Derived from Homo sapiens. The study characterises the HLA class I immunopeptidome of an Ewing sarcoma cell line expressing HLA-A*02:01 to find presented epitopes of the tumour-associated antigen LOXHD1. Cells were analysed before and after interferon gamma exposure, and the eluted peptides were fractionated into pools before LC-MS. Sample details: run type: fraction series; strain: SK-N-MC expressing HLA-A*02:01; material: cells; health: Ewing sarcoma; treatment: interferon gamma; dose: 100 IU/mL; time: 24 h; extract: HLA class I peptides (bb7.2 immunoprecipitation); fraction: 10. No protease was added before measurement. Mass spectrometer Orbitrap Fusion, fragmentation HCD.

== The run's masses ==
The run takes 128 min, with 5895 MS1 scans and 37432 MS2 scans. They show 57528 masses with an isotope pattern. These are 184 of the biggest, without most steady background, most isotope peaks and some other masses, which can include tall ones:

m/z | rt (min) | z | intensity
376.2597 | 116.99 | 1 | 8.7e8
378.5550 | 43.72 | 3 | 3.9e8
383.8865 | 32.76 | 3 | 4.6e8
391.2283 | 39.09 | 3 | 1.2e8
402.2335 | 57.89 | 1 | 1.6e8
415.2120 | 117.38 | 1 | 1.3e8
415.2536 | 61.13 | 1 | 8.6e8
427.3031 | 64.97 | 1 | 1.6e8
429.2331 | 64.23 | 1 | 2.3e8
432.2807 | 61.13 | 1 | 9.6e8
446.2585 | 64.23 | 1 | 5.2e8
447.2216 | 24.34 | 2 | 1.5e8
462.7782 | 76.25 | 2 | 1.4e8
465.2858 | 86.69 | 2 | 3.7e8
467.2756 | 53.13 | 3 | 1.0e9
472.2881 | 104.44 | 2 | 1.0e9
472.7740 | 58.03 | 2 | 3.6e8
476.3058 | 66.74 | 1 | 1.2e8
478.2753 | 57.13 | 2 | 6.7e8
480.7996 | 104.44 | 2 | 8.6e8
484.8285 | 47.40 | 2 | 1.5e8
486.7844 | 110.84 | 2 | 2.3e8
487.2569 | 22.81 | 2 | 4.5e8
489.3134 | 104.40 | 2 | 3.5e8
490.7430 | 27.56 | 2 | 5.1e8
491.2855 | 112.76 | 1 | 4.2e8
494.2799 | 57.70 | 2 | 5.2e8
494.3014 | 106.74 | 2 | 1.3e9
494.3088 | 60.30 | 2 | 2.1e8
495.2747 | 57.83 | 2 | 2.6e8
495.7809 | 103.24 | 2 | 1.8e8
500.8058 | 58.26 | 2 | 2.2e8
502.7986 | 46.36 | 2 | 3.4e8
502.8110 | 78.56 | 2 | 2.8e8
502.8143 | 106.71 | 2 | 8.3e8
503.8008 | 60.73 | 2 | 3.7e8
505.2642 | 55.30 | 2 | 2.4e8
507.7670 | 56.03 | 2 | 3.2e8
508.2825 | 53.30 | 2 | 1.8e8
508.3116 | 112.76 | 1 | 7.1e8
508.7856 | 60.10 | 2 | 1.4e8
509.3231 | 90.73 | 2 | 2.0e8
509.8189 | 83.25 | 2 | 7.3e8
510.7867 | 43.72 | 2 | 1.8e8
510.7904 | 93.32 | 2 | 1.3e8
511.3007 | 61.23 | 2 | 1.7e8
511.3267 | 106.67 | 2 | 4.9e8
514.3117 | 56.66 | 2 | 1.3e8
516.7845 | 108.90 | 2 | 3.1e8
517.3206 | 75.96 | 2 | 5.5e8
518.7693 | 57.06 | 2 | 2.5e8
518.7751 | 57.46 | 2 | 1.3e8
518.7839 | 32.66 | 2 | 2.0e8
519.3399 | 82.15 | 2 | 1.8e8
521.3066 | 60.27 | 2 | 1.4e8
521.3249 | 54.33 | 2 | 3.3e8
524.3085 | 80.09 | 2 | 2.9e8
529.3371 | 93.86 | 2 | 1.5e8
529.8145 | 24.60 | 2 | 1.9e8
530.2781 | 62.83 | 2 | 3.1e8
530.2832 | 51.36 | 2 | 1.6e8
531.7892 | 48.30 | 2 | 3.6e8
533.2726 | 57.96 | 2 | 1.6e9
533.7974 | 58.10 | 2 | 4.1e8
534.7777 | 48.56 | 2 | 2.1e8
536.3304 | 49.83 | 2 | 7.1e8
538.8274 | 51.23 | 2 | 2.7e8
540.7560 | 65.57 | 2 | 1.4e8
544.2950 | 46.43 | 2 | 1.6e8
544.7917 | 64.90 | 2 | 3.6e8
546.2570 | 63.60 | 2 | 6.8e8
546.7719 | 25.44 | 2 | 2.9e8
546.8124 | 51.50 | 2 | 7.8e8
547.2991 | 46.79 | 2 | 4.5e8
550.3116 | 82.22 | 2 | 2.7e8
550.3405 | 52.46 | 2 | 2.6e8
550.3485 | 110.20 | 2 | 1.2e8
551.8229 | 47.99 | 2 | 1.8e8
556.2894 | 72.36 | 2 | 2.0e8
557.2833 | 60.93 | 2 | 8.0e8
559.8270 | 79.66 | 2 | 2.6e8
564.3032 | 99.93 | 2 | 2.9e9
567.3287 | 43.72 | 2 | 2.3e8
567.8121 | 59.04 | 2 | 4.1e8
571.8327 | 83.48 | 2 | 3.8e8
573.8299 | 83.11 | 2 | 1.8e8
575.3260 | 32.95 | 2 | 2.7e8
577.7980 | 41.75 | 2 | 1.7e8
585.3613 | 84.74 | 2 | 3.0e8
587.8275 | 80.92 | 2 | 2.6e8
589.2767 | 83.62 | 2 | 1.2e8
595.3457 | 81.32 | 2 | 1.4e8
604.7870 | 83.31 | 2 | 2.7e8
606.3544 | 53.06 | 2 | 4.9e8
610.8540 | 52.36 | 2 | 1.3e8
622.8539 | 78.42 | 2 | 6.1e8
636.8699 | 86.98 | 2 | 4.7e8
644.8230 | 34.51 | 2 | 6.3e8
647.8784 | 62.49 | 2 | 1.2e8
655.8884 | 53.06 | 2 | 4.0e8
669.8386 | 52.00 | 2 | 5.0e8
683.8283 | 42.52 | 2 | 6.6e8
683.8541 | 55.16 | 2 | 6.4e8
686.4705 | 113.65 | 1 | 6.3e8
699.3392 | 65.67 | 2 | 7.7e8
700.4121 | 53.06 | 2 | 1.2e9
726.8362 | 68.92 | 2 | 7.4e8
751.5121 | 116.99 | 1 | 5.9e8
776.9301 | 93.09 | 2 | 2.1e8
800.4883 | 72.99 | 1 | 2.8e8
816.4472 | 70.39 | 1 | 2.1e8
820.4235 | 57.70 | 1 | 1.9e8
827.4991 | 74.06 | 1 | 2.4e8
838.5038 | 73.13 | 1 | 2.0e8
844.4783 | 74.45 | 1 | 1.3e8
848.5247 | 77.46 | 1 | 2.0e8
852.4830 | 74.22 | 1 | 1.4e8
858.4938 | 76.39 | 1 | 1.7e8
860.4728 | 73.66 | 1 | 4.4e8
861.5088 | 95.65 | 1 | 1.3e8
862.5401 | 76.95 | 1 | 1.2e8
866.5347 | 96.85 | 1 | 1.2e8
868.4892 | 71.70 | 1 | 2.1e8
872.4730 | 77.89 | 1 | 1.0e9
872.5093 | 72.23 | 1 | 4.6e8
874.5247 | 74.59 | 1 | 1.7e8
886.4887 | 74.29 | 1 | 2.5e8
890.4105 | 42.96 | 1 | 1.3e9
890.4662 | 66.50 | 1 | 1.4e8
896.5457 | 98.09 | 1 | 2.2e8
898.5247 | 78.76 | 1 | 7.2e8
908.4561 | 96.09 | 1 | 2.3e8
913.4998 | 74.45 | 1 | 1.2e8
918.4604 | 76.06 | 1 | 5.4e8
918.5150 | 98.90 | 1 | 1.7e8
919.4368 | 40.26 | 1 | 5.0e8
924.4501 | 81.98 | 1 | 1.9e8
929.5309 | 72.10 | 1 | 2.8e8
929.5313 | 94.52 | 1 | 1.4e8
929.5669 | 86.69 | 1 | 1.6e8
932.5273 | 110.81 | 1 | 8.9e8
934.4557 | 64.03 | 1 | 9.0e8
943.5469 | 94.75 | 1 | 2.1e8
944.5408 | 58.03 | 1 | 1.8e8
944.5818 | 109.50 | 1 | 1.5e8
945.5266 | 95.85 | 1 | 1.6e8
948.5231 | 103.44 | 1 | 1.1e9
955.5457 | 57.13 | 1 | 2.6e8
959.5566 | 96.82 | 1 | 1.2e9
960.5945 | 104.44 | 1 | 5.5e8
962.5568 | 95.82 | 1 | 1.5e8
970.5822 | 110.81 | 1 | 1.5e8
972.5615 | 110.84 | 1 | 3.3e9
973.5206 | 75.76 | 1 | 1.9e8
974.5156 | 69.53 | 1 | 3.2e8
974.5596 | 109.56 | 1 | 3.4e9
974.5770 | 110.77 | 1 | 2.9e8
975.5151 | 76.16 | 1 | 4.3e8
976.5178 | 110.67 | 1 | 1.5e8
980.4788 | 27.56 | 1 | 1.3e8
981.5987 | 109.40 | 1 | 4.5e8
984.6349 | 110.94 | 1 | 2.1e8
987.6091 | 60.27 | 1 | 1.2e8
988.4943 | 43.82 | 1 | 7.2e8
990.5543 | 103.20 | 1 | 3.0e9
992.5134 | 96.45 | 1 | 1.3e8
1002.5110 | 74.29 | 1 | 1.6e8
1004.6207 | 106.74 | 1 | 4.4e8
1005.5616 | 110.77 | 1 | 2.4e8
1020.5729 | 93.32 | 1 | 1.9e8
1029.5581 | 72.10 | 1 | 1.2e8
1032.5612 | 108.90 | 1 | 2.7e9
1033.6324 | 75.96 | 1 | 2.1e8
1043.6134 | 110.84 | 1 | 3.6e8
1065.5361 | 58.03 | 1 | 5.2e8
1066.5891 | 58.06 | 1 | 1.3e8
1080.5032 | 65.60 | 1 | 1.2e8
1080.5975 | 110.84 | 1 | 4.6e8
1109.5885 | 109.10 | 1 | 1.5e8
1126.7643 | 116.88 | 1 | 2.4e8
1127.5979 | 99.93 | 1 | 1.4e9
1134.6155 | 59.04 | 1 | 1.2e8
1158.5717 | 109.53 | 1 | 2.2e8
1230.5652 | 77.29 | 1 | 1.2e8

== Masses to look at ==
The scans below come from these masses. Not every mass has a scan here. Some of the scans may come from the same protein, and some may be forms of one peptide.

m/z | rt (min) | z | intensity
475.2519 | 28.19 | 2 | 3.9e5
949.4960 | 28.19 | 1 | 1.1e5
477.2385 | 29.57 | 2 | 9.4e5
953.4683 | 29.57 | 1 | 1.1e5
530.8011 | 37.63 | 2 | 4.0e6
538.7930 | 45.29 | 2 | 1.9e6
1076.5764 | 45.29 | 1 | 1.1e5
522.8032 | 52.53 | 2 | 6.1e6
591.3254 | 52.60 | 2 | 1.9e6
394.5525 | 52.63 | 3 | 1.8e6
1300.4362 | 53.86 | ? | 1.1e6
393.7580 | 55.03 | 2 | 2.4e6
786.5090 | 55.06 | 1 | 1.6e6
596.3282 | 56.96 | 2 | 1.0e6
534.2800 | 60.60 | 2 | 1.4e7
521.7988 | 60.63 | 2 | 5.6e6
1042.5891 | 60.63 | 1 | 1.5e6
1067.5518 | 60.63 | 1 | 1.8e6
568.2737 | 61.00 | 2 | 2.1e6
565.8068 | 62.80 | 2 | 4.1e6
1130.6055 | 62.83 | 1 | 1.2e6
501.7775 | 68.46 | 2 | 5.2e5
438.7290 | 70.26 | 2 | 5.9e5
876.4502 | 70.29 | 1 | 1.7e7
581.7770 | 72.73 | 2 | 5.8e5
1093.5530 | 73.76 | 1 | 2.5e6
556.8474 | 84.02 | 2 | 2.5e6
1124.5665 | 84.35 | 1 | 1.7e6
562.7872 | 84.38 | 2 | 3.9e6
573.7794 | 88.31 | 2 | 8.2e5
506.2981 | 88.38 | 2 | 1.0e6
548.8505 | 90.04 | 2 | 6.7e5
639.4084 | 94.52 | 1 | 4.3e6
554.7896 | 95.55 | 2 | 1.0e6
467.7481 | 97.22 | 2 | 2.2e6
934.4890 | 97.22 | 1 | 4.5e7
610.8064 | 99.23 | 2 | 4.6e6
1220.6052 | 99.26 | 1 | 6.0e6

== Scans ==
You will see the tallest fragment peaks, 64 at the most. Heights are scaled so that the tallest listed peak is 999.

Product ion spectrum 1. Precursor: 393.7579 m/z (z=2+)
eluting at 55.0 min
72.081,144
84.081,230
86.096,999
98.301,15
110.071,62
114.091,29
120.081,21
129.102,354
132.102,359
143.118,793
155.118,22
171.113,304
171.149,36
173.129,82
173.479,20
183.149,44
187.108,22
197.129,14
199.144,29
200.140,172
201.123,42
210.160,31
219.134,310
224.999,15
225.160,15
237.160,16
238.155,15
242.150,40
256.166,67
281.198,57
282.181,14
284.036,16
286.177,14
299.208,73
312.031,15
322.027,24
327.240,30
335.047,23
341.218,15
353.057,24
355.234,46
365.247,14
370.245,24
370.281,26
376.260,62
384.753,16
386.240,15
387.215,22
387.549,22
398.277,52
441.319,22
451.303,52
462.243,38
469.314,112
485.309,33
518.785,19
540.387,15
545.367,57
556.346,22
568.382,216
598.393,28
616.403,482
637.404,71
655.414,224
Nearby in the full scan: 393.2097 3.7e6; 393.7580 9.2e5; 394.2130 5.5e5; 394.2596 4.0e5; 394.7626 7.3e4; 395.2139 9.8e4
Ranked matches:
  GLAKVVSL, very strong
Peaks accounted for: {"72.08": "imm V", "84.08": "imm K-NH3", "86.10": "imm L/I", "114.09": "y1-H2O", "132.10": "y1", "143.12": "a2", "171.11": "b2", "171.15": "int(VV-CO)", "187.11": "int(VS)", "199.14": "int(VV)", "200.14": "int(AK)", "201.12": "y2-H2O", "219.13": "y2", "242.15": "b3", "286.18": "int(VVS)", "299.21": "int(AKV)", "327.24": "int(KVV)", "365.25": "y7++", "370.25": "b4", "384.75": "prec-H2O++", "398.28": "int(AKVV)", "441.32": "a5", "451.30": "b5-H2O", "469.31": "b5", "540.39": "a6", "545.37": "y5", "568.38": "b6", "598.39": "y6-H2O", "616.40": "y6", "637.40": "b7-H2O", "655.41": "b7"}

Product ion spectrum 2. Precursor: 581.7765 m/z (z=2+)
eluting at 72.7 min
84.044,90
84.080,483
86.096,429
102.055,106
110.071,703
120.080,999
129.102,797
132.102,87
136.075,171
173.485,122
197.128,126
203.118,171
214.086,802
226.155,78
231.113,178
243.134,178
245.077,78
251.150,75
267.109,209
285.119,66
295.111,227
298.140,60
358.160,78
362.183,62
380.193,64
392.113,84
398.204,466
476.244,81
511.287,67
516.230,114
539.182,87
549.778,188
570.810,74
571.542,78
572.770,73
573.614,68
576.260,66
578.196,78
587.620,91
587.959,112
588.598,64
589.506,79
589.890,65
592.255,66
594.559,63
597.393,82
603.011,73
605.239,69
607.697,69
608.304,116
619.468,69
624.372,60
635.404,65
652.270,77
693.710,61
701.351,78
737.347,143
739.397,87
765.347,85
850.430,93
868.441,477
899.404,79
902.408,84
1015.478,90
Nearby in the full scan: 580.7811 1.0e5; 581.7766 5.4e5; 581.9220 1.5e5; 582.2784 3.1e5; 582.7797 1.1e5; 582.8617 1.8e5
Ranked matches:
  FM(+15.99)EEVLEHL, strong
Peaks accounted for: {"84.04": "imm E-H2O", "86.10": "imm L/I", "102.06": "imm E", "110.07": "imm H", "120.08": "imm F", "132.10": "y1", "231.11": "b2-CH4SO", "251.15": "y2-H2O", "295.11": "b2", "358.16": "int(EEV)", "380.19": "y3-H2O", "398.20": "y3", "511.29": "y4", "516.23": "b8++", "549.78": "prec-CH4SO++", "572.77": "prec-H2O++", "652.27": "b5", "701.35": "b6-CH4SO", "739.40": "y6", "765.35": "b6", "850.43": "y7-H2O", "868.44": "y7", "1015.48": "y8"}

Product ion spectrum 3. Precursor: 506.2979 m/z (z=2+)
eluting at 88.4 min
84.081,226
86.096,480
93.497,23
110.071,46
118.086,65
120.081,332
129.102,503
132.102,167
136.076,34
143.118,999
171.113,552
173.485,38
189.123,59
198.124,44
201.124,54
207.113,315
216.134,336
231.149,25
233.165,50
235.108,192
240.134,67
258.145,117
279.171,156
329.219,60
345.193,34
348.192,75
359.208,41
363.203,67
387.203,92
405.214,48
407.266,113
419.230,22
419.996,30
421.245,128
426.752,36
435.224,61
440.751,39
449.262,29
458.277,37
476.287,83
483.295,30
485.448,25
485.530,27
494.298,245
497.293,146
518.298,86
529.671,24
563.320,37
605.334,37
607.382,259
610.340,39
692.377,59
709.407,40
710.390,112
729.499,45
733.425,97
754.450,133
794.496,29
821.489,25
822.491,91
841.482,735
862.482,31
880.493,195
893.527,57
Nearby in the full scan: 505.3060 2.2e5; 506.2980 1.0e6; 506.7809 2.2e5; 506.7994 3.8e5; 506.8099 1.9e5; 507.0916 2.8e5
Ranked matches:
  AVSFISKFL, very strong
Peaks accounted for: {"84.08": "imm K-NH3", "86.10": "imm L/I", "120.08": "imm F", "132.10": "y1", "143.12": "a2", "171.11": "b2", "198.12": "int(SK-H2O)", "201.12": "int(IS)", "207.11": "int(SF-CO)", "216.13": "int(SK)", "235.11": "int(SF)", "240.13": "b3-H2O", "258.15": "b3", "279.17": "y2", "329.22": "int(ISK)", "345.19": "int(SKF-H2O)", "348.19": "int(SFI)", "363.20": "int(SKF)", "387.20": "b4-H2O", "405.21": "b4", "407.27": "y3", "421.25": "y7++", "435.22": "int(SFIS)", "440.75": "b8++", "476.29": "y4-H2O", "494.30": "y4", "497.29": "prec-H2O++", "518.30": "b5", "605.33": "b6", "607.38": "y5", "733.43": "b7", "754.45": "y6", "841.48": "y7", "862.48": "b8-H2O", "880.49": "b8"}

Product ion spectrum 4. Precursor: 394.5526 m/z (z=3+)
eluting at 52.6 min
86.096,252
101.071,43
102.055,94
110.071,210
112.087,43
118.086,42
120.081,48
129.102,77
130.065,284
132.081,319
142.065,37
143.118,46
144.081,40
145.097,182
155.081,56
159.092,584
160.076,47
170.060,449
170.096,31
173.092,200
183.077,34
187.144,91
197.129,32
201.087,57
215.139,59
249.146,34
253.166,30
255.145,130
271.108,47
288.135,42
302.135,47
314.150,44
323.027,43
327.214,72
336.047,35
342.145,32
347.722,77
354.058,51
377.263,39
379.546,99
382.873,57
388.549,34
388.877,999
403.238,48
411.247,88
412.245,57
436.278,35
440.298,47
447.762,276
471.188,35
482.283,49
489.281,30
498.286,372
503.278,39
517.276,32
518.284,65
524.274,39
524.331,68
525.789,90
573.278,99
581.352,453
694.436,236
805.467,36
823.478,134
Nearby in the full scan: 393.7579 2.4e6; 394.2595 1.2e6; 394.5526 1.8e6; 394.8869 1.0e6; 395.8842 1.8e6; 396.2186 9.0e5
Ranked matches:
  WTAELGIRHV, very strong
Peaks accounted for: {"86.10": "imm L/I", "102.06": "imm E", "110.07": "imm H", "112.09": "imm R-NH3", "118.09": "y1", "145.10": "int(TA-CO)", "155.08": "int(TA-H2O)", "159.09": "imm W", "173.09": "int(TA)", "183.08": "int(AE-H2O)", "201.09": "int(AE)", "255.15": "y2", "288.14": "b2", "302.14": "int(TAE)", "327.21": "int(GIR)", "347.72": "y6++", "388.55": "prec-H2O+++", "388.88": "prec-NH3+++", "403.24": "y7-H2O++", "411.25": "y3", "412.25": "y7++", "440.30": "int(LGIR)", "447.76": "y8++", "489.28": "y9-H2O++", "498.29": "y9++", "524.27": "b9-NH3++", "524.33": "y4", "581.35": "y5", "694.44": "y6", "805.47": "y7-H2O", "823.48": "y7"}

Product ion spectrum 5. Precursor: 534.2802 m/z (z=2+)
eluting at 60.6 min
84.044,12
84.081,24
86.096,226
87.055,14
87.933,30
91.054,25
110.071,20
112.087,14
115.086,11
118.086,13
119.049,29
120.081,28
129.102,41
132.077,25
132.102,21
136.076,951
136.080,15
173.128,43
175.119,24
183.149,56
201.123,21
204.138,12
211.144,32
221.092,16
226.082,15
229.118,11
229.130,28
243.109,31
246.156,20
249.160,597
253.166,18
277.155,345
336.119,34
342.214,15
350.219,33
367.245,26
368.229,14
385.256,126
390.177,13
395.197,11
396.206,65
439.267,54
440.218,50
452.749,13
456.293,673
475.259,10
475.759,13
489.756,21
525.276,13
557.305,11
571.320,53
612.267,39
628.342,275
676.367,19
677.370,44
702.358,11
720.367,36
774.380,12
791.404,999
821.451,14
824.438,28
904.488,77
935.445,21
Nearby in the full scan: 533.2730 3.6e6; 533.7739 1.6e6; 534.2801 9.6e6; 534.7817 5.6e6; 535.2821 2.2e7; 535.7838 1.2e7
Ranked matches:
  YLYGDPLRA, very strong
Peaks accounted for: {"86.10": "imm L/I", "112.09": "imm R-NH3", "136.08": "imm Y", "183.15": "int(PL-CO)", "211.14": "int(PL)", "221.09": "int(YG)", "229.13": "y2-NH3", "246.16": "y2", "249.16": "a2", "277.16": "b2", "336.12": "int(YGD)", "342.21": "y3-NH3", "367.25": "int(PLR)", "396.21": "y7++", "439.27": "y4-NH3", "440.22": "b3", "452.75": "y8++", "456.29": "y4", "489.76": "b8++", "525.28": "prec-H2O++", "571.32": "y5", "612.27": "b5", "628.34": "y6", "774.38": "y7-NH3", "791.40": "y7", "904.49": "y8"}

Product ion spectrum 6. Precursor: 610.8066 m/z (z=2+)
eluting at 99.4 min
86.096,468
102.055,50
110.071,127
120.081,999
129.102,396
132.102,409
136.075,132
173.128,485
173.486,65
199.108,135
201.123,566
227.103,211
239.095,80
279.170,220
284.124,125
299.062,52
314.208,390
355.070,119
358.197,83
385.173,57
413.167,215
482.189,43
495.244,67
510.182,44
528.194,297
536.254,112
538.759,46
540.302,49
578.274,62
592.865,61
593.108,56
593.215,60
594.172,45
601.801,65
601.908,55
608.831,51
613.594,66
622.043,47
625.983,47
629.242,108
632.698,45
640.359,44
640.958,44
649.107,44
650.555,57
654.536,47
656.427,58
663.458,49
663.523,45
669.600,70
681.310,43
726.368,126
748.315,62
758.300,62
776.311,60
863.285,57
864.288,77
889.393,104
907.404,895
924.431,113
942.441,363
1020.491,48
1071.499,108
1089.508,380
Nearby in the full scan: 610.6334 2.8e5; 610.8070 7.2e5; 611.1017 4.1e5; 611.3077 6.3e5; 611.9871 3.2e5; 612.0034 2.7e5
Ranked matches:
  SLLPEGEDTFL, very strong
Peaks accounted for: {"86.10": "imm L/I", "102.06": "imm E", "120.08": "imm F", "132.10": "y1", "173.13": "a2", "199.11": "int(PE-CO)", "201.12": "b2", "227.10": "int(PE)", "279.17": "y2", "284.12": "int(PEG)", "314.21": "b3", "413.17": "int(PEGE)", "495.24": "y4", "528.19": "int(PEGED)", "540.30": "b5", "601.80": "prec-H2O++", "629.24": "int(PEGEDT)", "681.31": "y6", "726.37": "b7", "889.39": "y8-H2O", "907.40": "y8", "924.43": "b9-H2O", "942.44": "b9", "1020.49": "y9", "1071.50": "b10-H2O", "1089.51": "b10"}

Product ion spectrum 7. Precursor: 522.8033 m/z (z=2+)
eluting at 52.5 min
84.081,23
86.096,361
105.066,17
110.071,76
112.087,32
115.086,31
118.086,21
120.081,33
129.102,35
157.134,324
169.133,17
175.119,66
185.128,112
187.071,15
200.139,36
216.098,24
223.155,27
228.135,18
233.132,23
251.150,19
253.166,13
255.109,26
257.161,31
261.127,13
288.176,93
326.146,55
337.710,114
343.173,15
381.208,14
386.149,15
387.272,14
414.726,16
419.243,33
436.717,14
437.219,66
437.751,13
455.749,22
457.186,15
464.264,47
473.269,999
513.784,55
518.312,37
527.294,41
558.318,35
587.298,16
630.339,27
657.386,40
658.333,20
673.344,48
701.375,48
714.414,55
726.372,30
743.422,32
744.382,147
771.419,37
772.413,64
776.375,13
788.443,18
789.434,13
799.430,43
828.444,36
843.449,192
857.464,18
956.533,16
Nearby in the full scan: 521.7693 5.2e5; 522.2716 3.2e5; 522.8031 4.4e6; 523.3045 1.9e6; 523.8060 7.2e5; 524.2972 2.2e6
Ranked matches:
  ALADRMLRV, very strong
Peaks accounted for: {"86.10": "imm L/I", "112.09": "imm R-NH3", "118.09": "y1", "157.13": "a2", "185.13": "b2", "257.16": "y2-NH3", "337.71": "y5++", "343.17": "int(ADR)", "387.27": "y3", "455.75": "b8-NH3++", "464.26": "b8++", "518.31": "y4", "527.29": "b5", "630.34": "a6", "657.39": "y5-NH3", "658.33": "b6", "743.42": "a7", "771.42": "b7", "772.41": "y6-NH3", "789.43": "y6", "843.45": "y7-NH3", "956.53": "y8-NH3"}

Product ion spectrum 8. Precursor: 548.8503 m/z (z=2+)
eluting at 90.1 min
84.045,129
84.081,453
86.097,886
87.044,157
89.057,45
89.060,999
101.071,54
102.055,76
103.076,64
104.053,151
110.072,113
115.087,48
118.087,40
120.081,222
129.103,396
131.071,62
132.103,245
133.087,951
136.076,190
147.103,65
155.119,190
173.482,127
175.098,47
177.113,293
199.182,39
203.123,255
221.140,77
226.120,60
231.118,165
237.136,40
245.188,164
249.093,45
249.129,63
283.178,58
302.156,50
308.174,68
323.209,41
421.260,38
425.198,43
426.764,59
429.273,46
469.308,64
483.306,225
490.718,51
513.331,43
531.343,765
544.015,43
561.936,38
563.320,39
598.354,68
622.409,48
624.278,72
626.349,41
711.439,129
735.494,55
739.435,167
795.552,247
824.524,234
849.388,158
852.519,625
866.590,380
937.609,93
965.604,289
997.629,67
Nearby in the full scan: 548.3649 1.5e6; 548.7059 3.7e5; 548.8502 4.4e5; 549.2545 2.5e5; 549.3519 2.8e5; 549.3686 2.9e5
Ranked matches:
  VMAPRALLLL, very strong
Peaks accounted for: {"86.10": "imm L/I", "104.05": "imm M", "132.10": "y1", "203.12": "a2", "231.12": "b2", "245.19": "y2", "302.16": "b3", "426.76": "b8++", "483.31": "b9++", "598.35": "a6", "626.35": "b6", "711.44": "a7", "739.44": "b7", "795.55": "y7", "824.52": "a8", "852.52": "b8", "866.59": "y8", "937.61": "a9", "965.60": "b9", "997.63": "y9"}

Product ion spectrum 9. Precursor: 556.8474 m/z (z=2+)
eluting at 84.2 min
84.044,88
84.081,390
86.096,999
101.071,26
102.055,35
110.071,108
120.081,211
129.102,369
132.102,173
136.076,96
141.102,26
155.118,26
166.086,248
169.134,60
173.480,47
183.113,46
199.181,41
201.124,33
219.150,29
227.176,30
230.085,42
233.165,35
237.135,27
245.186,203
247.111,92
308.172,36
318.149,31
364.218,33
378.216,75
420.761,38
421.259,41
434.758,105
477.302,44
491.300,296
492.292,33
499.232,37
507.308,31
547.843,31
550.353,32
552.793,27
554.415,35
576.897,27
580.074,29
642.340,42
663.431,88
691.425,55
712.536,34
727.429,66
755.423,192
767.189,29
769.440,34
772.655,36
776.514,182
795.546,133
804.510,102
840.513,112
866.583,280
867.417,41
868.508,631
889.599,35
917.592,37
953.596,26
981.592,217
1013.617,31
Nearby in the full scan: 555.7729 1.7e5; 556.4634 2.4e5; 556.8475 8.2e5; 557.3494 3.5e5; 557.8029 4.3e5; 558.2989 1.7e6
Relative to scan 8, the neutral mass is about 15.99 Da heavier. Recurring here: scan 8's y1, y2, y7 and y8. Moved by the same mass: scan 8's b2 to 247.11, b3 to 318.15, b6 to 642.34, b7 to 755.42, b8 to 868.51.
Ranked matches:
  VM(+15.99)APRALLLL, very strong
Peaks accounted for: {"86.10": "imm L/I", "132.10": "y1", "183.11": "b2-CH4SO", "227.18": "y2-H2O", "245.19": "y2", "247.11": "b2", "318.15": "b3", "378.22": "b7++", "434.76": "b8++", "491.30": "b9++", "507.31": "y9++", "547.84": "prec-H2O++", "642.34": "b6", "691.43": "b7-CH4SO", "727.43": "a7", "755.42": "b7", "795.55": "y7", "804.51": "b8-CH4SO", "840.51": "a8", "866.58": "y8", "868.51": "b8", "917.59": "b9-CH4SO", "953.60": "a9", "981.59": "b9", "1013.62": "y9"}

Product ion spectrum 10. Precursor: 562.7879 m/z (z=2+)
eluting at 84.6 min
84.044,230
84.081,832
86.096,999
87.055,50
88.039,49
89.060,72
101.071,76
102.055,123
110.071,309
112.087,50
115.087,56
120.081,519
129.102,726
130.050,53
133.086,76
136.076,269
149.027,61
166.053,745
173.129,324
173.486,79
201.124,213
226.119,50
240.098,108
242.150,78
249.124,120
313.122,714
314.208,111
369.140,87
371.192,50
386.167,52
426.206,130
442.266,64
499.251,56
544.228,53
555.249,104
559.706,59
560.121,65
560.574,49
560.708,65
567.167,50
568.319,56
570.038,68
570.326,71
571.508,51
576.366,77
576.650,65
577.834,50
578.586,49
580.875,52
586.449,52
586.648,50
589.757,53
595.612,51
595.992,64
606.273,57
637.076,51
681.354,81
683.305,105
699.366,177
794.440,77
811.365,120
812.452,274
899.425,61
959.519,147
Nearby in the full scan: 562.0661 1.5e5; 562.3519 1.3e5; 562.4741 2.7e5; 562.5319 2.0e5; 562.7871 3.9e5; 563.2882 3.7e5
Ranked matches:
  SLIQQEIFM(+15.99), very strong
Peaks accounted for: {"84.04": "imm E-H2O", "86.10": "imm L/I", "101.07": "imm Q", "102.06": "imm E", "120.08": "imm F", "166.05": "y1", "173.13": "a2", "201.12": "b2", "242.15": "int(IQ)", "249.12": "y2-CH4SO", "313.12": "y2", "314.21": "b3", "371.19": "int(QEI)", "386.17": "int(QQE)", "426.21": "y3", "442.27": "b4", "499.25": "int(IQQE)", "555.25": "y4", "570.33": "b5", "681.35": "b6-H2O", "683.31": "y5", "699.37": "b6", "794.44": "b7-H2O", "811.37": "y6", "812.45": "b7", "959.52": "b8"}

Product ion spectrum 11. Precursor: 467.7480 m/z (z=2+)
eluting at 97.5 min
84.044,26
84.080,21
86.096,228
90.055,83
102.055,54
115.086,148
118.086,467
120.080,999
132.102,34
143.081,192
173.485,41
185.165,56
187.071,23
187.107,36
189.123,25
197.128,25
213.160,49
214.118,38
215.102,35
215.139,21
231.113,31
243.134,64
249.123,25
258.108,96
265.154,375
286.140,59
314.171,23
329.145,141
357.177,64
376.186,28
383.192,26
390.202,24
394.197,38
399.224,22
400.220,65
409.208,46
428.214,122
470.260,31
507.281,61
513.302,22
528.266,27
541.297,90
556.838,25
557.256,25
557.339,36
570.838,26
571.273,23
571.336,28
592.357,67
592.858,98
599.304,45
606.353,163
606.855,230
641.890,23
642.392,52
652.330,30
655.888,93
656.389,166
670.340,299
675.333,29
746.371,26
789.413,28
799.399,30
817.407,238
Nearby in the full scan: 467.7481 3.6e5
Ranked matches:
  AAADVLEFV, very strong
Peaks accounted for: {"84.04": "imm E-H2O", "86.10": "imm L/I", "102.06": "imm E", "115.09": "a2", "118.09": "y1", "120.08": "imm F", "143.08": "b2", "185.17": "int(VL-CO)", "187.07": "int(AD)", "187.11": "int(DV-CO)", "213.16": "int(VL)", "214.12": "b3", "215.10": "int(DV)", "215.14": "int(LE-CO)", "243.13": "int(LE)", "258.11": "int(AAD)", "265.15": "y2", "286.14": "int(ADV)", "329.15": "b4", "357.18": "int(AADV)", "376.19": "y3-H2O", "390.20": "int(LEF)", "394.20": "y3", "399.22": "int(ADVL)", "400.22": "a5", "428.21": "b5", "507.28": "y4", "513.30": "a6", "541.30": "b6", "606.35": "y5", "652.33": "b7-H2O", "670.34": "b7", "789.41": "a8", "799.40": "b8-H2O", "817.41": "b8"}

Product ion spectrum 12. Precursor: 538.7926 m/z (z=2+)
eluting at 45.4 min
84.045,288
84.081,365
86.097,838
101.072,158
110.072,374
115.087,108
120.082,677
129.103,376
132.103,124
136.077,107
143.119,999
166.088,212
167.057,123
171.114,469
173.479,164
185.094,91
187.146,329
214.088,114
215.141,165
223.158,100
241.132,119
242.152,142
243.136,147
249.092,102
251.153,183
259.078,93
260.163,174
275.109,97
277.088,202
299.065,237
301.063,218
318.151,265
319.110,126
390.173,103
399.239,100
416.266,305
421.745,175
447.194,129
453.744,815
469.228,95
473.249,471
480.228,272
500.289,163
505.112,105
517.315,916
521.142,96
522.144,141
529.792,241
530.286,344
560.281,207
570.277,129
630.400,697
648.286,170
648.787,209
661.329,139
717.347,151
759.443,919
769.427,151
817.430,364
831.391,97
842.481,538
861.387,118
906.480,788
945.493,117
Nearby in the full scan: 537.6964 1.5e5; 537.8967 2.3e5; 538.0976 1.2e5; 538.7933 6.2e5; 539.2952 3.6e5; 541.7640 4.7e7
Ranked matches:
  AVM(+15.99)ELTRQL, very strong
Peaks accounted for: {"84.05": "imm E-H2O", "86.10": "imm L/I", "101.07": "imm Q", "132.10": "y1", "143.12": "a2", "171.11": "b2", "187.15": "int(LT-CO)", "215.14": "int(LT)", "242.15": "y2-H2O", "243.14": "y2-NH3", "249.09": "int(M(+15.99)E-CO)", "259.08": "int(M(+15.99)E-H2O)", "260.16": "y2", "277.09": "int(M(+15.99)E)", "318.15": "b3", "390.17": "int(M(+15.99)EL)", "399.24": "y3-NH3", "416.27": "y3", "421.75": "y7-CH4SO++", "447.19": "b4", "453.74": "y7++", "473.25": "b8++", "500.29": "y4-NH3", "517.32": "y4", "529.79": "prec-H2O++", "530.29": "prec-NH3++", "560.28": "b5", "630.40": "y5", "661.33": "b6", "759.44": "y6", "817.43": "b7", "842.48": "y7-CH4SO", "906.48": "y7", "945.49": "b8"}

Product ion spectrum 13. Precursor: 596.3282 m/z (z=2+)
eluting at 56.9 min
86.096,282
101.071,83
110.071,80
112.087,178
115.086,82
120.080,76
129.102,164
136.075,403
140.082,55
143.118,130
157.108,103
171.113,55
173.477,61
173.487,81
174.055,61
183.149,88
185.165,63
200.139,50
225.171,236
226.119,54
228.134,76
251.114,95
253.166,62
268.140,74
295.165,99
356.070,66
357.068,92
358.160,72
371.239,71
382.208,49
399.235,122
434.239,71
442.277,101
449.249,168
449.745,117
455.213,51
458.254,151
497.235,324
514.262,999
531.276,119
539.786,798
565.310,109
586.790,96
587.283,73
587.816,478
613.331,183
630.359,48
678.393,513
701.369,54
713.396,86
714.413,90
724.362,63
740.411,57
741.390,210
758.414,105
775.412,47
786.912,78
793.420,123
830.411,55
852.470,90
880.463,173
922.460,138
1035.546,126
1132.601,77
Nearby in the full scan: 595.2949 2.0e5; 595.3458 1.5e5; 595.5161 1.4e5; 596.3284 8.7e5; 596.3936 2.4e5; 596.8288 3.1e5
Ranked matches:
  RLEDVQRYL, very strong
Peaks accounted for: {"86.10": "imm L/I", "101.07": "imm Q", "112.09": "imm R-NH3", "136.08": "imm Y", "200.14": "int(VQ-CO)", "228.13": "int(VQ)", "253.17": "b2-NH3", "295.17": "y2", "358.16": "int(LED)", "371.24": "a3", "382.21": "b3-NH3", "399.24": "b3", "434.24": "y3-NH3", "449.25": "b7++", "497.24": "b4-NH3", "514.26": "b4", "587.82": "prec-NH3++", "613.33": "b5", "678.39": "y5", "713.40": "a6", "724.36": "b6-NH3", "741.39": "b6", "775.41": "y6-H2O", "793.42": "y6", "880.46": "b7-NH3", "922.46": "y7", "1035.55": "y8"}

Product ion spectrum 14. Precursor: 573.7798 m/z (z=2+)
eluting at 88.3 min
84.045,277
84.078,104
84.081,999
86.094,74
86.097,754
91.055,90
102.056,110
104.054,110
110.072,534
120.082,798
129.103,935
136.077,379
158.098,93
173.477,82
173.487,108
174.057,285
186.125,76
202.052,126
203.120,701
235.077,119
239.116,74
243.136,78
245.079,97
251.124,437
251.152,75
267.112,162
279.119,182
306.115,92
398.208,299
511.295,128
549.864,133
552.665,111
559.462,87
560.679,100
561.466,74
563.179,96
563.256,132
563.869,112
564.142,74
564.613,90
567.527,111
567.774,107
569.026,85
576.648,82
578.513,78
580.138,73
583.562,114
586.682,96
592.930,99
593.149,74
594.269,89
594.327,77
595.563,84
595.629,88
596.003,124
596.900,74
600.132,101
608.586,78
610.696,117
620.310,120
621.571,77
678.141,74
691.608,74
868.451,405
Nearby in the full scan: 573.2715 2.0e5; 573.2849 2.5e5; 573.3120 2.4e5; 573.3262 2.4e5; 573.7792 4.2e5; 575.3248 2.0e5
Relative to scan 2, the neutral mass is about 15.99 Da lighter. Shared peaks include scan 2's y3, y4 and y7. Shifted by that mass: that scan's b2 to 279.12.
Ranked matches:
  FMEEVLEHL, moderate
Peaks accounted for: {"84.05": "imm E-H2O", "86.10": "imm L/I", "102.06": "imm E", "104.05": "imm M", "110.07": "imm H", "120.08": "imm F", "251.12": "a2", "251.15": "y2-H2O", "279.12": "b2", "398.21": "y3", "511.30": "y4", "868.45": "y7"}

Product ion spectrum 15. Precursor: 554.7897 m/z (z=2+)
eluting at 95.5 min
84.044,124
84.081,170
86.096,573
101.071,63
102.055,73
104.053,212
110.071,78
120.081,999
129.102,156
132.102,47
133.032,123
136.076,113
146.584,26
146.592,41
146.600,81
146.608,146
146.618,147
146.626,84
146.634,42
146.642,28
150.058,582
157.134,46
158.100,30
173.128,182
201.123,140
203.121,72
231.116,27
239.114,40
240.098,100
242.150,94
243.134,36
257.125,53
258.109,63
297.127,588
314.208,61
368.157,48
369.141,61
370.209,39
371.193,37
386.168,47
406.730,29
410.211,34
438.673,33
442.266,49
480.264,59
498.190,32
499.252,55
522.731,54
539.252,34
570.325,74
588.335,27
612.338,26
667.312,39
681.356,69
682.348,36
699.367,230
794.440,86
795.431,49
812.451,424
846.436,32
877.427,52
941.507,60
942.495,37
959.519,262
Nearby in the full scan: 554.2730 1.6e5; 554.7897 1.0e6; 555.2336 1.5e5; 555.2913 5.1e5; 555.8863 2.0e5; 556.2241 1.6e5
Relative to scan 10, this peptide measures about 16.00 Da lighter. Recurring here: scan 10's b2, b3, b4, b5, b6, b7 and b8. Shifted by that mass: that scan's y1 to 150.06, y2 to 297.13, y3 to 410.21, y4 to 539.25, y5 to 667.31.
Ranked matches:
  SLIQQEIFM, very strong
Peaks accounted for: {"84.04": "imm E-H2O", "86.10": "imm L/I", "101.07": "imm Q", "102.06": "imm E", "104.05": "imm M", "120.08": "imm F", "150.06": "y1", "173.13": "a2", "201.12": "b2", "240.10": "int(QE-H2O)", "242.15": "int(IQ)", "243.13": "int(EI)", "257.13": "int(QQ)", "258.11": "int(QE)", "297.13": "y2", "314.21": "b3", "368.16": "int(QQE-H2O)", "370.21": "int(IQQ)", "371.19": "int(QEI)", "386.17": "int(QQE)", "410.21": "y3", "442.27": "b4", "499.25": "int(IQQE)", "539.25": "y4", "570.33": "b5", "667.31": "y5", "681.36": "b6-H2O", "699.37": "b6", "794.44": "b7-H2O", "795.43": "b7-NH3", "812.45": "b7", "941.51": "b8-H2O", "942.50": "b8-NH3", "959.52": "b8"}

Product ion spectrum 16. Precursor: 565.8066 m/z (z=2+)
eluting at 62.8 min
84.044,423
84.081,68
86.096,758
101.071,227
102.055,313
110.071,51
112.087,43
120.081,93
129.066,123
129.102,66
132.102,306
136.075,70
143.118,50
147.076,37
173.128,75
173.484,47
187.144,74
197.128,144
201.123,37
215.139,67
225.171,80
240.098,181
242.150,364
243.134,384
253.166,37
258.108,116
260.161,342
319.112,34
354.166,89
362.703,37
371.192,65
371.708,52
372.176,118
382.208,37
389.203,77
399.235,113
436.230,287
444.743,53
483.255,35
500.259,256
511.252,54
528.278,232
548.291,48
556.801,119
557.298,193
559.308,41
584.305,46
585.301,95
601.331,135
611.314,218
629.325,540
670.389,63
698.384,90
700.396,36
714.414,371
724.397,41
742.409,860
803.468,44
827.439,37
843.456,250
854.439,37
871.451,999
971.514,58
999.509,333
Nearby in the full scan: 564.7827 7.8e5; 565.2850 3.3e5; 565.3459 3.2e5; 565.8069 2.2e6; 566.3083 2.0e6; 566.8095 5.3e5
Ranked matches:
  RLEETLEQL, very strong
Peaks accounted for: {"84.04": "imm E-H2O", "86.10": "imm L/I", "101.07": "imm Q", "102.06": "imm E", "112.09": "imm R-NH3", "132.10": "y1", "187.14": "int(TL-CO)", "197.13": "int(TL-H2O)", "215.14": "int(TL)", "240.10": "int(EQ-H2O)", "242.15": "y2-H2O", "243.13": "y2-NH3", "253.17": "b2-NH3", "258.11": "int(EQ)", "260.16": "y2", "362.70": "b6-H2O++", "371.19": "y3-H2O", "371.71": "b6++", "372.18": "y3-NH3", "382.21": "b3-NH3", "389.20": "y3", "399.24": "b3", "436.23": "b7++", "500.26": "b8++", "511.25": "b4-NH3", "528.28": "b4", "556.80": "prec-H2O++", "557.30": "prec-NH3++", "601.33": "a5", "611.31": "b5-H2O", "629.33": "b5", "714.41": "a6", "724.40": "b6-H2O", "742.41": "b6", "843.46": "a7", "871.45": "b7", "971.51": "a8", "999.51": "b8"}

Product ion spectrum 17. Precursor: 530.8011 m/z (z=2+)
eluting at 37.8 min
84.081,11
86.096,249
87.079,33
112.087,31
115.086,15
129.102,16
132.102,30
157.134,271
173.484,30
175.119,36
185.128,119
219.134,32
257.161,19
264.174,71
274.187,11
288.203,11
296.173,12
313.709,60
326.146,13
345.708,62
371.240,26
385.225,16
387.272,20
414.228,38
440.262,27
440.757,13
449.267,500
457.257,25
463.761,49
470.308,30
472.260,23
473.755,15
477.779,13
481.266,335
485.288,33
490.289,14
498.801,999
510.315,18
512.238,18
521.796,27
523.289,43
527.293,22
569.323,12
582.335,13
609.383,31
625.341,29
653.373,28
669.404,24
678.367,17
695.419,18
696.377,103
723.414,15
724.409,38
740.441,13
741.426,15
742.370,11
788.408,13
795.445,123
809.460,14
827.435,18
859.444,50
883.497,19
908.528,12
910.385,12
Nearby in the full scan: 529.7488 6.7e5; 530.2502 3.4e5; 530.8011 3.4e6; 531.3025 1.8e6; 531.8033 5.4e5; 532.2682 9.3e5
Relative to scan 7, this peptide measures about 16.00 Da heavier. Recurring here: that scan's b2, b5 and y3. Moved by the same mass, divided by the ion's charge: that scan's b8++ to 472.26, y5++ to 345.71.
Ranked matches:
  ALADRM(+15.99)LRV, very strong
Peaks accounted for: {"86.10": "imm L/I", "112.09": "imm R-NH3", "157.13": "a2", "185.13": "b2", "257.16": "y2-NH3", "274.19": "y2", "313.71": "y5-CH4SO++", "345.71": "y5++", "387.27": "y3", "470.31": "y4-CH4SO", "472.26": "b8++", "498.80": "prec-CH4SO++", "521.80": "prec-H2O++", "527.29": "b5", "723.41": "b7-CH4SO", "788.41": "y6-NH3", "859.44": "y7-NH3"}

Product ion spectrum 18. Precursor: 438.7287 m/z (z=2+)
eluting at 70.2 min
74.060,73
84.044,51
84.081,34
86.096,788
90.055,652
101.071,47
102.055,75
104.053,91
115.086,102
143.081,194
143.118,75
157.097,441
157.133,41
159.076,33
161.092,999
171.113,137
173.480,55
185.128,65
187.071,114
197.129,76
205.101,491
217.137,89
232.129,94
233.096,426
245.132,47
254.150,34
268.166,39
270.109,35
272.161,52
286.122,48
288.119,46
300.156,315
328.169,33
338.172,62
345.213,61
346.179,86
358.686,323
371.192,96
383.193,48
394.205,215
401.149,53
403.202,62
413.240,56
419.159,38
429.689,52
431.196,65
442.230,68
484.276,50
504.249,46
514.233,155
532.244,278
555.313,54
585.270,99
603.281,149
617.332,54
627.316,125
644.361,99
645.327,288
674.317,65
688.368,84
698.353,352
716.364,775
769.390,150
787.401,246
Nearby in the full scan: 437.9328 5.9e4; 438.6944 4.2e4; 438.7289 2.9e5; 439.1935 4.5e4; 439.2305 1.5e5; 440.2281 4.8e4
Ranked matches:
  TMIGEIAAA, very strong
Peaks accounted for: {"74.06": "a1", "84.04": "imm E-H2O", "86.10": "imm L/I", "90.06": "y1", "102.06": "imm E", "104.05": "imm M", "143.08": "y2-H2O", "143.12": "int(IG-CO)", "157.13": "int(IA-CO)", "159.08": "int(GE-CO)", "161.09": "y2", "171.11": "int(IG)", "185.13": "int(IA)", "187.07": "int(GE)", "205.10": "a2", "217.14": "int(MI-CO)", "232.13": "y3", "233.10": "b2", "245.13": "int(MI)", "300.16": "int(IGE)", "328.17": "b3-H2O", "345.21": "y4", "346.18": "b3", "371.19": "int(GEIA)", "403.20": "b4", "413.24": "int(IGEI)", "431.20": "int(MIGE)", "504.25": "a5", "514.23": "b5-H2O", "532.24": "b5", "617.33": "a6", "627.32": "b6-H2O", "644.36": "y7", "645.33": "b6", "688.37": "a7", "698.35": "b7-H2O", "716.36": "b7", "769.39": "b8-H2O", "787.40": "b8"}

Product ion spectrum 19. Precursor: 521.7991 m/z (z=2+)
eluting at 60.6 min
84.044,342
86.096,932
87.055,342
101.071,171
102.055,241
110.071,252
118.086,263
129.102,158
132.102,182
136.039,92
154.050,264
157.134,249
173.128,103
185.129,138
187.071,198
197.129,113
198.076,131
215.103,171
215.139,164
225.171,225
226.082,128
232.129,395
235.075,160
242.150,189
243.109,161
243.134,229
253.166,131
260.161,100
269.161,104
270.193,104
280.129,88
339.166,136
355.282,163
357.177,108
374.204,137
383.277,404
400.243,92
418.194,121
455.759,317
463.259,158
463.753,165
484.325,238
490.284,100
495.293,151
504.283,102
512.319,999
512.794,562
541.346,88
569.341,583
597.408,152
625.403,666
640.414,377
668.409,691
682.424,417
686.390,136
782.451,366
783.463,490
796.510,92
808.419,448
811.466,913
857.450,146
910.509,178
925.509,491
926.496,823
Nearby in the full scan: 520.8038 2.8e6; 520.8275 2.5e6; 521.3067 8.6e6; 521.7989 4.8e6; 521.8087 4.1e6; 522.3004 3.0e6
Ranked matches:
  RLIEIGENV, very strong
Peaks accounted for: {"84.04": "imm E-H2O", "86.10": "imm L/I", "87.06": "imm N", "102.06": "imm E", "118.09": "y1", "187.07": "int(GE)", "215.10": "y2-NH3", "215.14": "int(IE-CO)", "232.13": "y2", "243.13": "int(IE)", "253.17": "b2-NH3", "270.19": "b2", "355.28": "a3", "383.28": "b3", "418.19": "y4", "463.26": "b8++", "484.33": "a4", "495.29": "b4-NH3", "512.32": "b4", "512.79": "prec-H2O++", "597.41": "a5", "625.40": "b5", "682.42": "b6", "811.47": "b7", "925.51": "b8"}

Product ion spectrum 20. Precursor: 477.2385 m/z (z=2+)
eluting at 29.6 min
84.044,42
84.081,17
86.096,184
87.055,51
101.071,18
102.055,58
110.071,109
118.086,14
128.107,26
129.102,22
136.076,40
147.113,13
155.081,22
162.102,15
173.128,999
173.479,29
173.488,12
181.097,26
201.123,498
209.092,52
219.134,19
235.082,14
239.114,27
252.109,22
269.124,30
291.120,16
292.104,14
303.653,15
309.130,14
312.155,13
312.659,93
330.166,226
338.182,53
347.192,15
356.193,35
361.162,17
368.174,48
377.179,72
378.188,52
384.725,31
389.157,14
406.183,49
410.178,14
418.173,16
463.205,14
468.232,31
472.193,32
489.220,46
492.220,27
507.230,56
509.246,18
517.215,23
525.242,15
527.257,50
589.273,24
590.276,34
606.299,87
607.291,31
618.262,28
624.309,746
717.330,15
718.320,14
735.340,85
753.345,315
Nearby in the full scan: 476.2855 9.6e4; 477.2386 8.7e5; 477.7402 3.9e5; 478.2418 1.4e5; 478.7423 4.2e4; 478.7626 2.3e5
Ranked matches:
  SLEPGNHTV, very strong
Peaks accounted for: {"84.04": "imm E-H2O", "86.10": "imm L/I", "87.06": "imm N", "102.06": "imm E", "110.07": "imm H", "118.09": "y1", "155.08": "int(PG)", "173.13": "a2", "201.12": "b2", "219.13": "y2", "239.11": "int(HT)", "252.11": "int(NH)", "269.12": "int(PGN)", "303.65": "y6-H2O++", "309.13": "int(GNH)", "312.16": "b3-H2O", "312.66": "y6++", "330.17": "b3", "338.18": "y3-H2O", "356.19": "y3", "368.17": "b7++", "377.18": "y7++", "406.18": "int(PGNH)", "410.18": "int(GNHT)", "468.23": "prec-H2O++", "507.23": "int(PGNHT)", "509.25": "y5-H2O", "527.26": "y5", "606.30": "y6-H2O", "624.31": "y6", "717.33": "b7-H2O", "718.32": "b7-NH3", "735.34": "b7", "753.35": "y7"}

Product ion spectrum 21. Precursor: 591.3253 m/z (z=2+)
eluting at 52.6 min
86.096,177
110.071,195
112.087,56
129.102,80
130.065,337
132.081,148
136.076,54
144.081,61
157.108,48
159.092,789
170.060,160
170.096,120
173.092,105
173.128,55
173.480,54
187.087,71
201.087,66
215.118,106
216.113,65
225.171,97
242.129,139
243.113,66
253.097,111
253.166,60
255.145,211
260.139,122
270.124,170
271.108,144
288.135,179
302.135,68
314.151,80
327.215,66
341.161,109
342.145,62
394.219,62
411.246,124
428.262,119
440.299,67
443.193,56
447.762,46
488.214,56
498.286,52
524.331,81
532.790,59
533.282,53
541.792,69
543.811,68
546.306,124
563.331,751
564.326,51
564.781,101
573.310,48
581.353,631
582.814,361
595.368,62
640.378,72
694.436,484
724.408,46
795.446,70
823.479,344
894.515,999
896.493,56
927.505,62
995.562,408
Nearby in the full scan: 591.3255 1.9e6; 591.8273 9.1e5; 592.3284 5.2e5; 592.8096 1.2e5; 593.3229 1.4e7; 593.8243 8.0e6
Same neutral mass as scan 4, in a different charge state and at about the same time. Recurring here: scan 4's y2, y3, y4, y5, y6, y7, y8++ and y9++.
Ranked matches:
  WTAELGIRHV, very strong
Peaks accounted for: {"86.10": "imm L/I", "110.07": "imm H", "112.09": "imm R-NH3", "159.09": "imm W", "173.09": "int(TA)", "201.09": "int(AE)", "255.15": "y2", "260.14": "a2", "270.12": "b2-H2O", "288.14": "b2", "302.14": "int(TAE)", "327.22": "int(GIR)", "341.16": "b3-H2O", "394.22": "y3-NH3", "411.25": "y3", "440.30": "int(LGIR)", "447.76": "y8++", "488.21": "b4", "498.29": "y9++", "524.33": "y4", "532.79": "b9++", "564.33": "y5-NH3", "581.35": "y5", "582.81": "prec-NH3++", "694.44": "y6", "823.48": "y7", "894.52": "y8", "927.51": "b8", "995.56": "y9"}

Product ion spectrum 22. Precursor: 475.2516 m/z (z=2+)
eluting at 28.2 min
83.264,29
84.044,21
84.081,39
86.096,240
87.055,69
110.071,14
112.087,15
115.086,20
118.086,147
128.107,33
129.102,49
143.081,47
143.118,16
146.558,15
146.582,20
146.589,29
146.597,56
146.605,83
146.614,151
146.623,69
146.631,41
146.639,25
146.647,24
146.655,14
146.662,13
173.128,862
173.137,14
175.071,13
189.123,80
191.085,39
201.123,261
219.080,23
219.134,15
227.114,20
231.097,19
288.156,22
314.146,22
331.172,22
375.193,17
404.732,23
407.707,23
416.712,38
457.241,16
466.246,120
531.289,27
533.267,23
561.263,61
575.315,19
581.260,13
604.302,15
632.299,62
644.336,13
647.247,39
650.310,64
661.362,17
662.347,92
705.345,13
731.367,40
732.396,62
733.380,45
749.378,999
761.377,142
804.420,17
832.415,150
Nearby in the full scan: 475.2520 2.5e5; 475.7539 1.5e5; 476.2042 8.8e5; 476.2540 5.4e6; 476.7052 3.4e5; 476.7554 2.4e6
Ranked matches:
  SLSSRTEAV, strong
Peaks accounted for: {"84.04": "imm E-H2O", "86.10": "imm L/I", "112.09": "imm R-NH3", "118.09": "y1", "173.13": "a2", "175.07": "int(SS)", "189.12": "y2", "201.12": "b2", "231.10": "int(TE)", "288.16": "b3", "331.17": "int(SSR)", "407.71": "b8-H2O++", "416.71": "b8++", "466.25": "prec-H2O++", "531.29": "b5", "575.32": "y5", "644.34": "y6-H2O", "662.35": "y6", "731.37": "y7-H2O", "733.38": "a7", "749.38": "y7", "761.38": "b7", "804.42": "a8", "832.42": "b8"}

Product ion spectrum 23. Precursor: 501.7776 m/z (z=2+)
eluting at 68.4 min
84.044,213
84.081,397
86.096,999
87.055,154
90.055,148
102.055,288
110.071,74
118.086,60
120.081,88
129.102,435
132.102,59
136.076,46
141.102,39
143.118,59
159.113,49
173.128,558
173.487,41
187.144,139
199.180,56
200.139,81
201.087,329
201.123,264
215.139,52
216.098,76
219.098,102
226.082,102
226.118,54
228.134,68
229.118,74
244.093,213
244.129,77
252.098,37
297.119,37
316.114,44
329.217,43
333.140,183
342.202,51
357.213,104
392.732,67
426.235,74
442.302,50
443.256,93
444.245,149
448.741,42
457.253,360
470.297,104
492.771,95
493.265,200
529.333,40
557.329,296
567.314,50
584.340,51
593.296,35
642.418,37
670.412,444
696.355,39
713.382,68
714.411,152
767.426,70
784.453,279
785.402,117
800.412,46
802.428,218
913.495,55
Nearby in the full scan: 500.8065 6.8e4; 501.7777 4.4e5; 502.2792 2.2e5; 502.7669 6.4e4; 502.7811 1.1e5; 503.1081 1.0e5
Ranked matches:
  VTEVKINEA, strong
  KISDLGVAEA, very weak
Another sequence also explains some of the peaks.
Peaks accounted for, taking the likeliest candidate: {"84.04": "imm E-H2O", "84.08": "imm K-NH3", "86.10": "imm L/I", "87.06": "imm N", "90.06": "y1", "102.06": "imm E", "173.13": "a2", "200.14": "int(IN-CO)", "201.09": "y2-H2O", "201.12": "b2", "216.10": "int(NE-CO)", "219.10": "y2", "226.08": "int(NE-H2O)", "228.13": "int(IN)", "229.12": "int(EV)", "244.09": "int(NE)", "316.11": "y3-NH3", "333.14": "y3", "357.21": "int(EVK)", "392.73": "b7++", "448.74": "b8-NH3++", "457.25": "b8++", "470.30": "int(EVKI)", "492.77": "prec-H2O++", "493.27": "prec-NH3++", "529.33": "a5", "557.33": "b5", "642.42": "a6", "670.41": "b6", "767.43": "b7-NH3", "784.45": "b7", "785.40": "y7-NH3", "802.43": "y7", "913.50": "b8"}

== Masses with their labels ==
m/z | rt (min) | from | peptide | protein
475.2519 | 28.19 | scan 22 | SLSSRTEAV | SPAG5 (or a close relative)
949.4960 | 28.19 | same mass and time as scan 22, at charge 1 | SLSSRTEAV | SPAG5 (or a close relative)
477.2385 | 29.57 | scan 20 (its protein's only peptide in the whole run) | SLEPGNHTV | OSMR (rests on one peptide)
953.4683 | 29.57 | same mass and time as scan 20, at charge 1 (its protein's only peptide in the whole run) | SLEPGNHTV | OSMR (rests on one peptide)
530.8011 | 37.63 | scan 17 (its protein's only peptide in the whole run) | ALADRM(+15.99)LRV | CCNO (rests on one peptide)
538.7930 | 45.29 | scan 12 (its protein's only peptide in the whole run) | AVM(+15.99)ELTRQL | MTCL2 (rests on one peptide)
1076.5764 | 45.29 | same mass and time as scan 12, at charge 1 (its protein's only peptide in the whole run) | AVM(+15.99)ELTRQL | MTCL2 (rests on one peptide)
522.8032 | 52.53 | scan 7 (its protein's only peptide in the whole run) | ALADRMLRV | CCNO (rests on one peptide)
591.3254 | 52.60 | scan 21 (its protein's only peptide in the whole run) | WTAELGIRHV | UBE2S (rests on one peptide)
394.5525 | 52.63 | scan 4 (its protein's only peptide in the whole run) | WTAELGIRHV | UBE2S (rests on one peptide)
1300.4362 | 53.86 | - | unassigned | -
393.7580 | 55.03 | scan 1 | GLAKVVSL | GTF3C1
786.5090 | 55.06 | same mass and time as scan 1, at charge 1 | GLAKVVSL | GTF3C1
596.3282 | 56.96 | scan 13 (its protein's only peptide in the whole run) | RLEDVQRYL | GNA12 (rests on one peptide)
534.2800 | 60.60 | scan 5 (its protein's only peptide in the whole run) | YLYGDPLRA | DEPDC5 (rests on one peptide)
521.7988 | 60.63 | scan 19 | RLIEIGENV | POLA1
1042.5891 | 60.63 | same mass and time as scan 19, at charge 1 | RLIEIGENV | POLA1
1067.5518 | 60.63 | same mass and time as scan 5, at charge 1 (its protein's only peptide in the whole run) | YLYGDPLRA | DEPDC5 (rests on one peptide)
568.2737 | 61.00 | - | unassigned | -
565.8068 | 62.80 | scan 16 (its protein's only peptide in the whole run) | RLEETLEQL | OSBP (rests on one peptide)
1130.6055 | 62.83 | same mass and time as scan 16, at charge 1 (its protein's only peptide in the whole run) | RLEETLEQL | OSBP (rests on one peptide)
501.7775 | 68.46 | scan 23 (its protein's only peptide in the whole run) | VTEVKINEA | DNAH9 (rests on one peptide)
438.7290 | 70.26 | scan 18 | TMIGEIAAA | BTG1
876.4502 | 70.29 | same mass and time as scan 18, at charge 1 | TMIGEIAAA | BTG1
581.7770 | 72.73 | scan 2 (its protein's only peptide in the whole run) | FM(+15.99)EEVLEHL | CCDC112 (rests on one peptide)
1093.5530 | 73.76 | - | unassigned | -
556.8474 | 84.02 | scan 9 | VM(+15.99)APRALLLL | HLA-C
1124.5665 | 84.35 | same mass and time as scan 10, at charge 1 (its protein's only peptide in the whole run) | SLIQQEIFM(+15.99) | MAP4K5 (rests on one peptide)
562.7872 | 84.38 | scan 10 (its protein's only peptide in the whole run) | SLIQQEIFM(+15.99) | MAP4K5 (rests on one peptide)
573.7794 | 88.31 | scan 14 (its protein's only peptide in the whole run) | FMEEVLEHL (uncertain) | CCDC112, if the peptide is right (rests on one peptide)
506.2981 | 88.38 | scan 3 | AVSFISKFL | BTG1
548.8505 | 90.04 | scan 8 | VMAPRALLLL | HLA-C
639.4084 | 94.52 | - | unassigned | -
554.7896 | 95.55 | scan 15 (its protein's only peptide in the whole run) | SLIQQEIFM | MAP4K5 (rests on one peptide)
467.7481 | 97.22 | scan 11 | AAADVLEFV | COPB1
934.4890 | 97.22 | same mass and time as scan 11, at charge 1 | AAADVLEFV | COPB1
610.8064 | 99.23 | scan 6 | SLLPEGEDTFL | GTF3C1
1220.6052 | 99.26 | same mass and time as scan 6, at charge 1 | SLLPEGEDTFL | GTF3C1

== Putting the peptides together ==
- Scans 1 and 6: 2 peptides of General transcription factor 3C polypeptide 1 (GTF3C1, Q12789). These scans cover residues 301-308 and 465-475 of its 2109 residues.
- Scans 3 and 18: 2 peptides of Protein BTG1 (BTG1, P62324). These scans cover residues 10-26 of its 171 residues.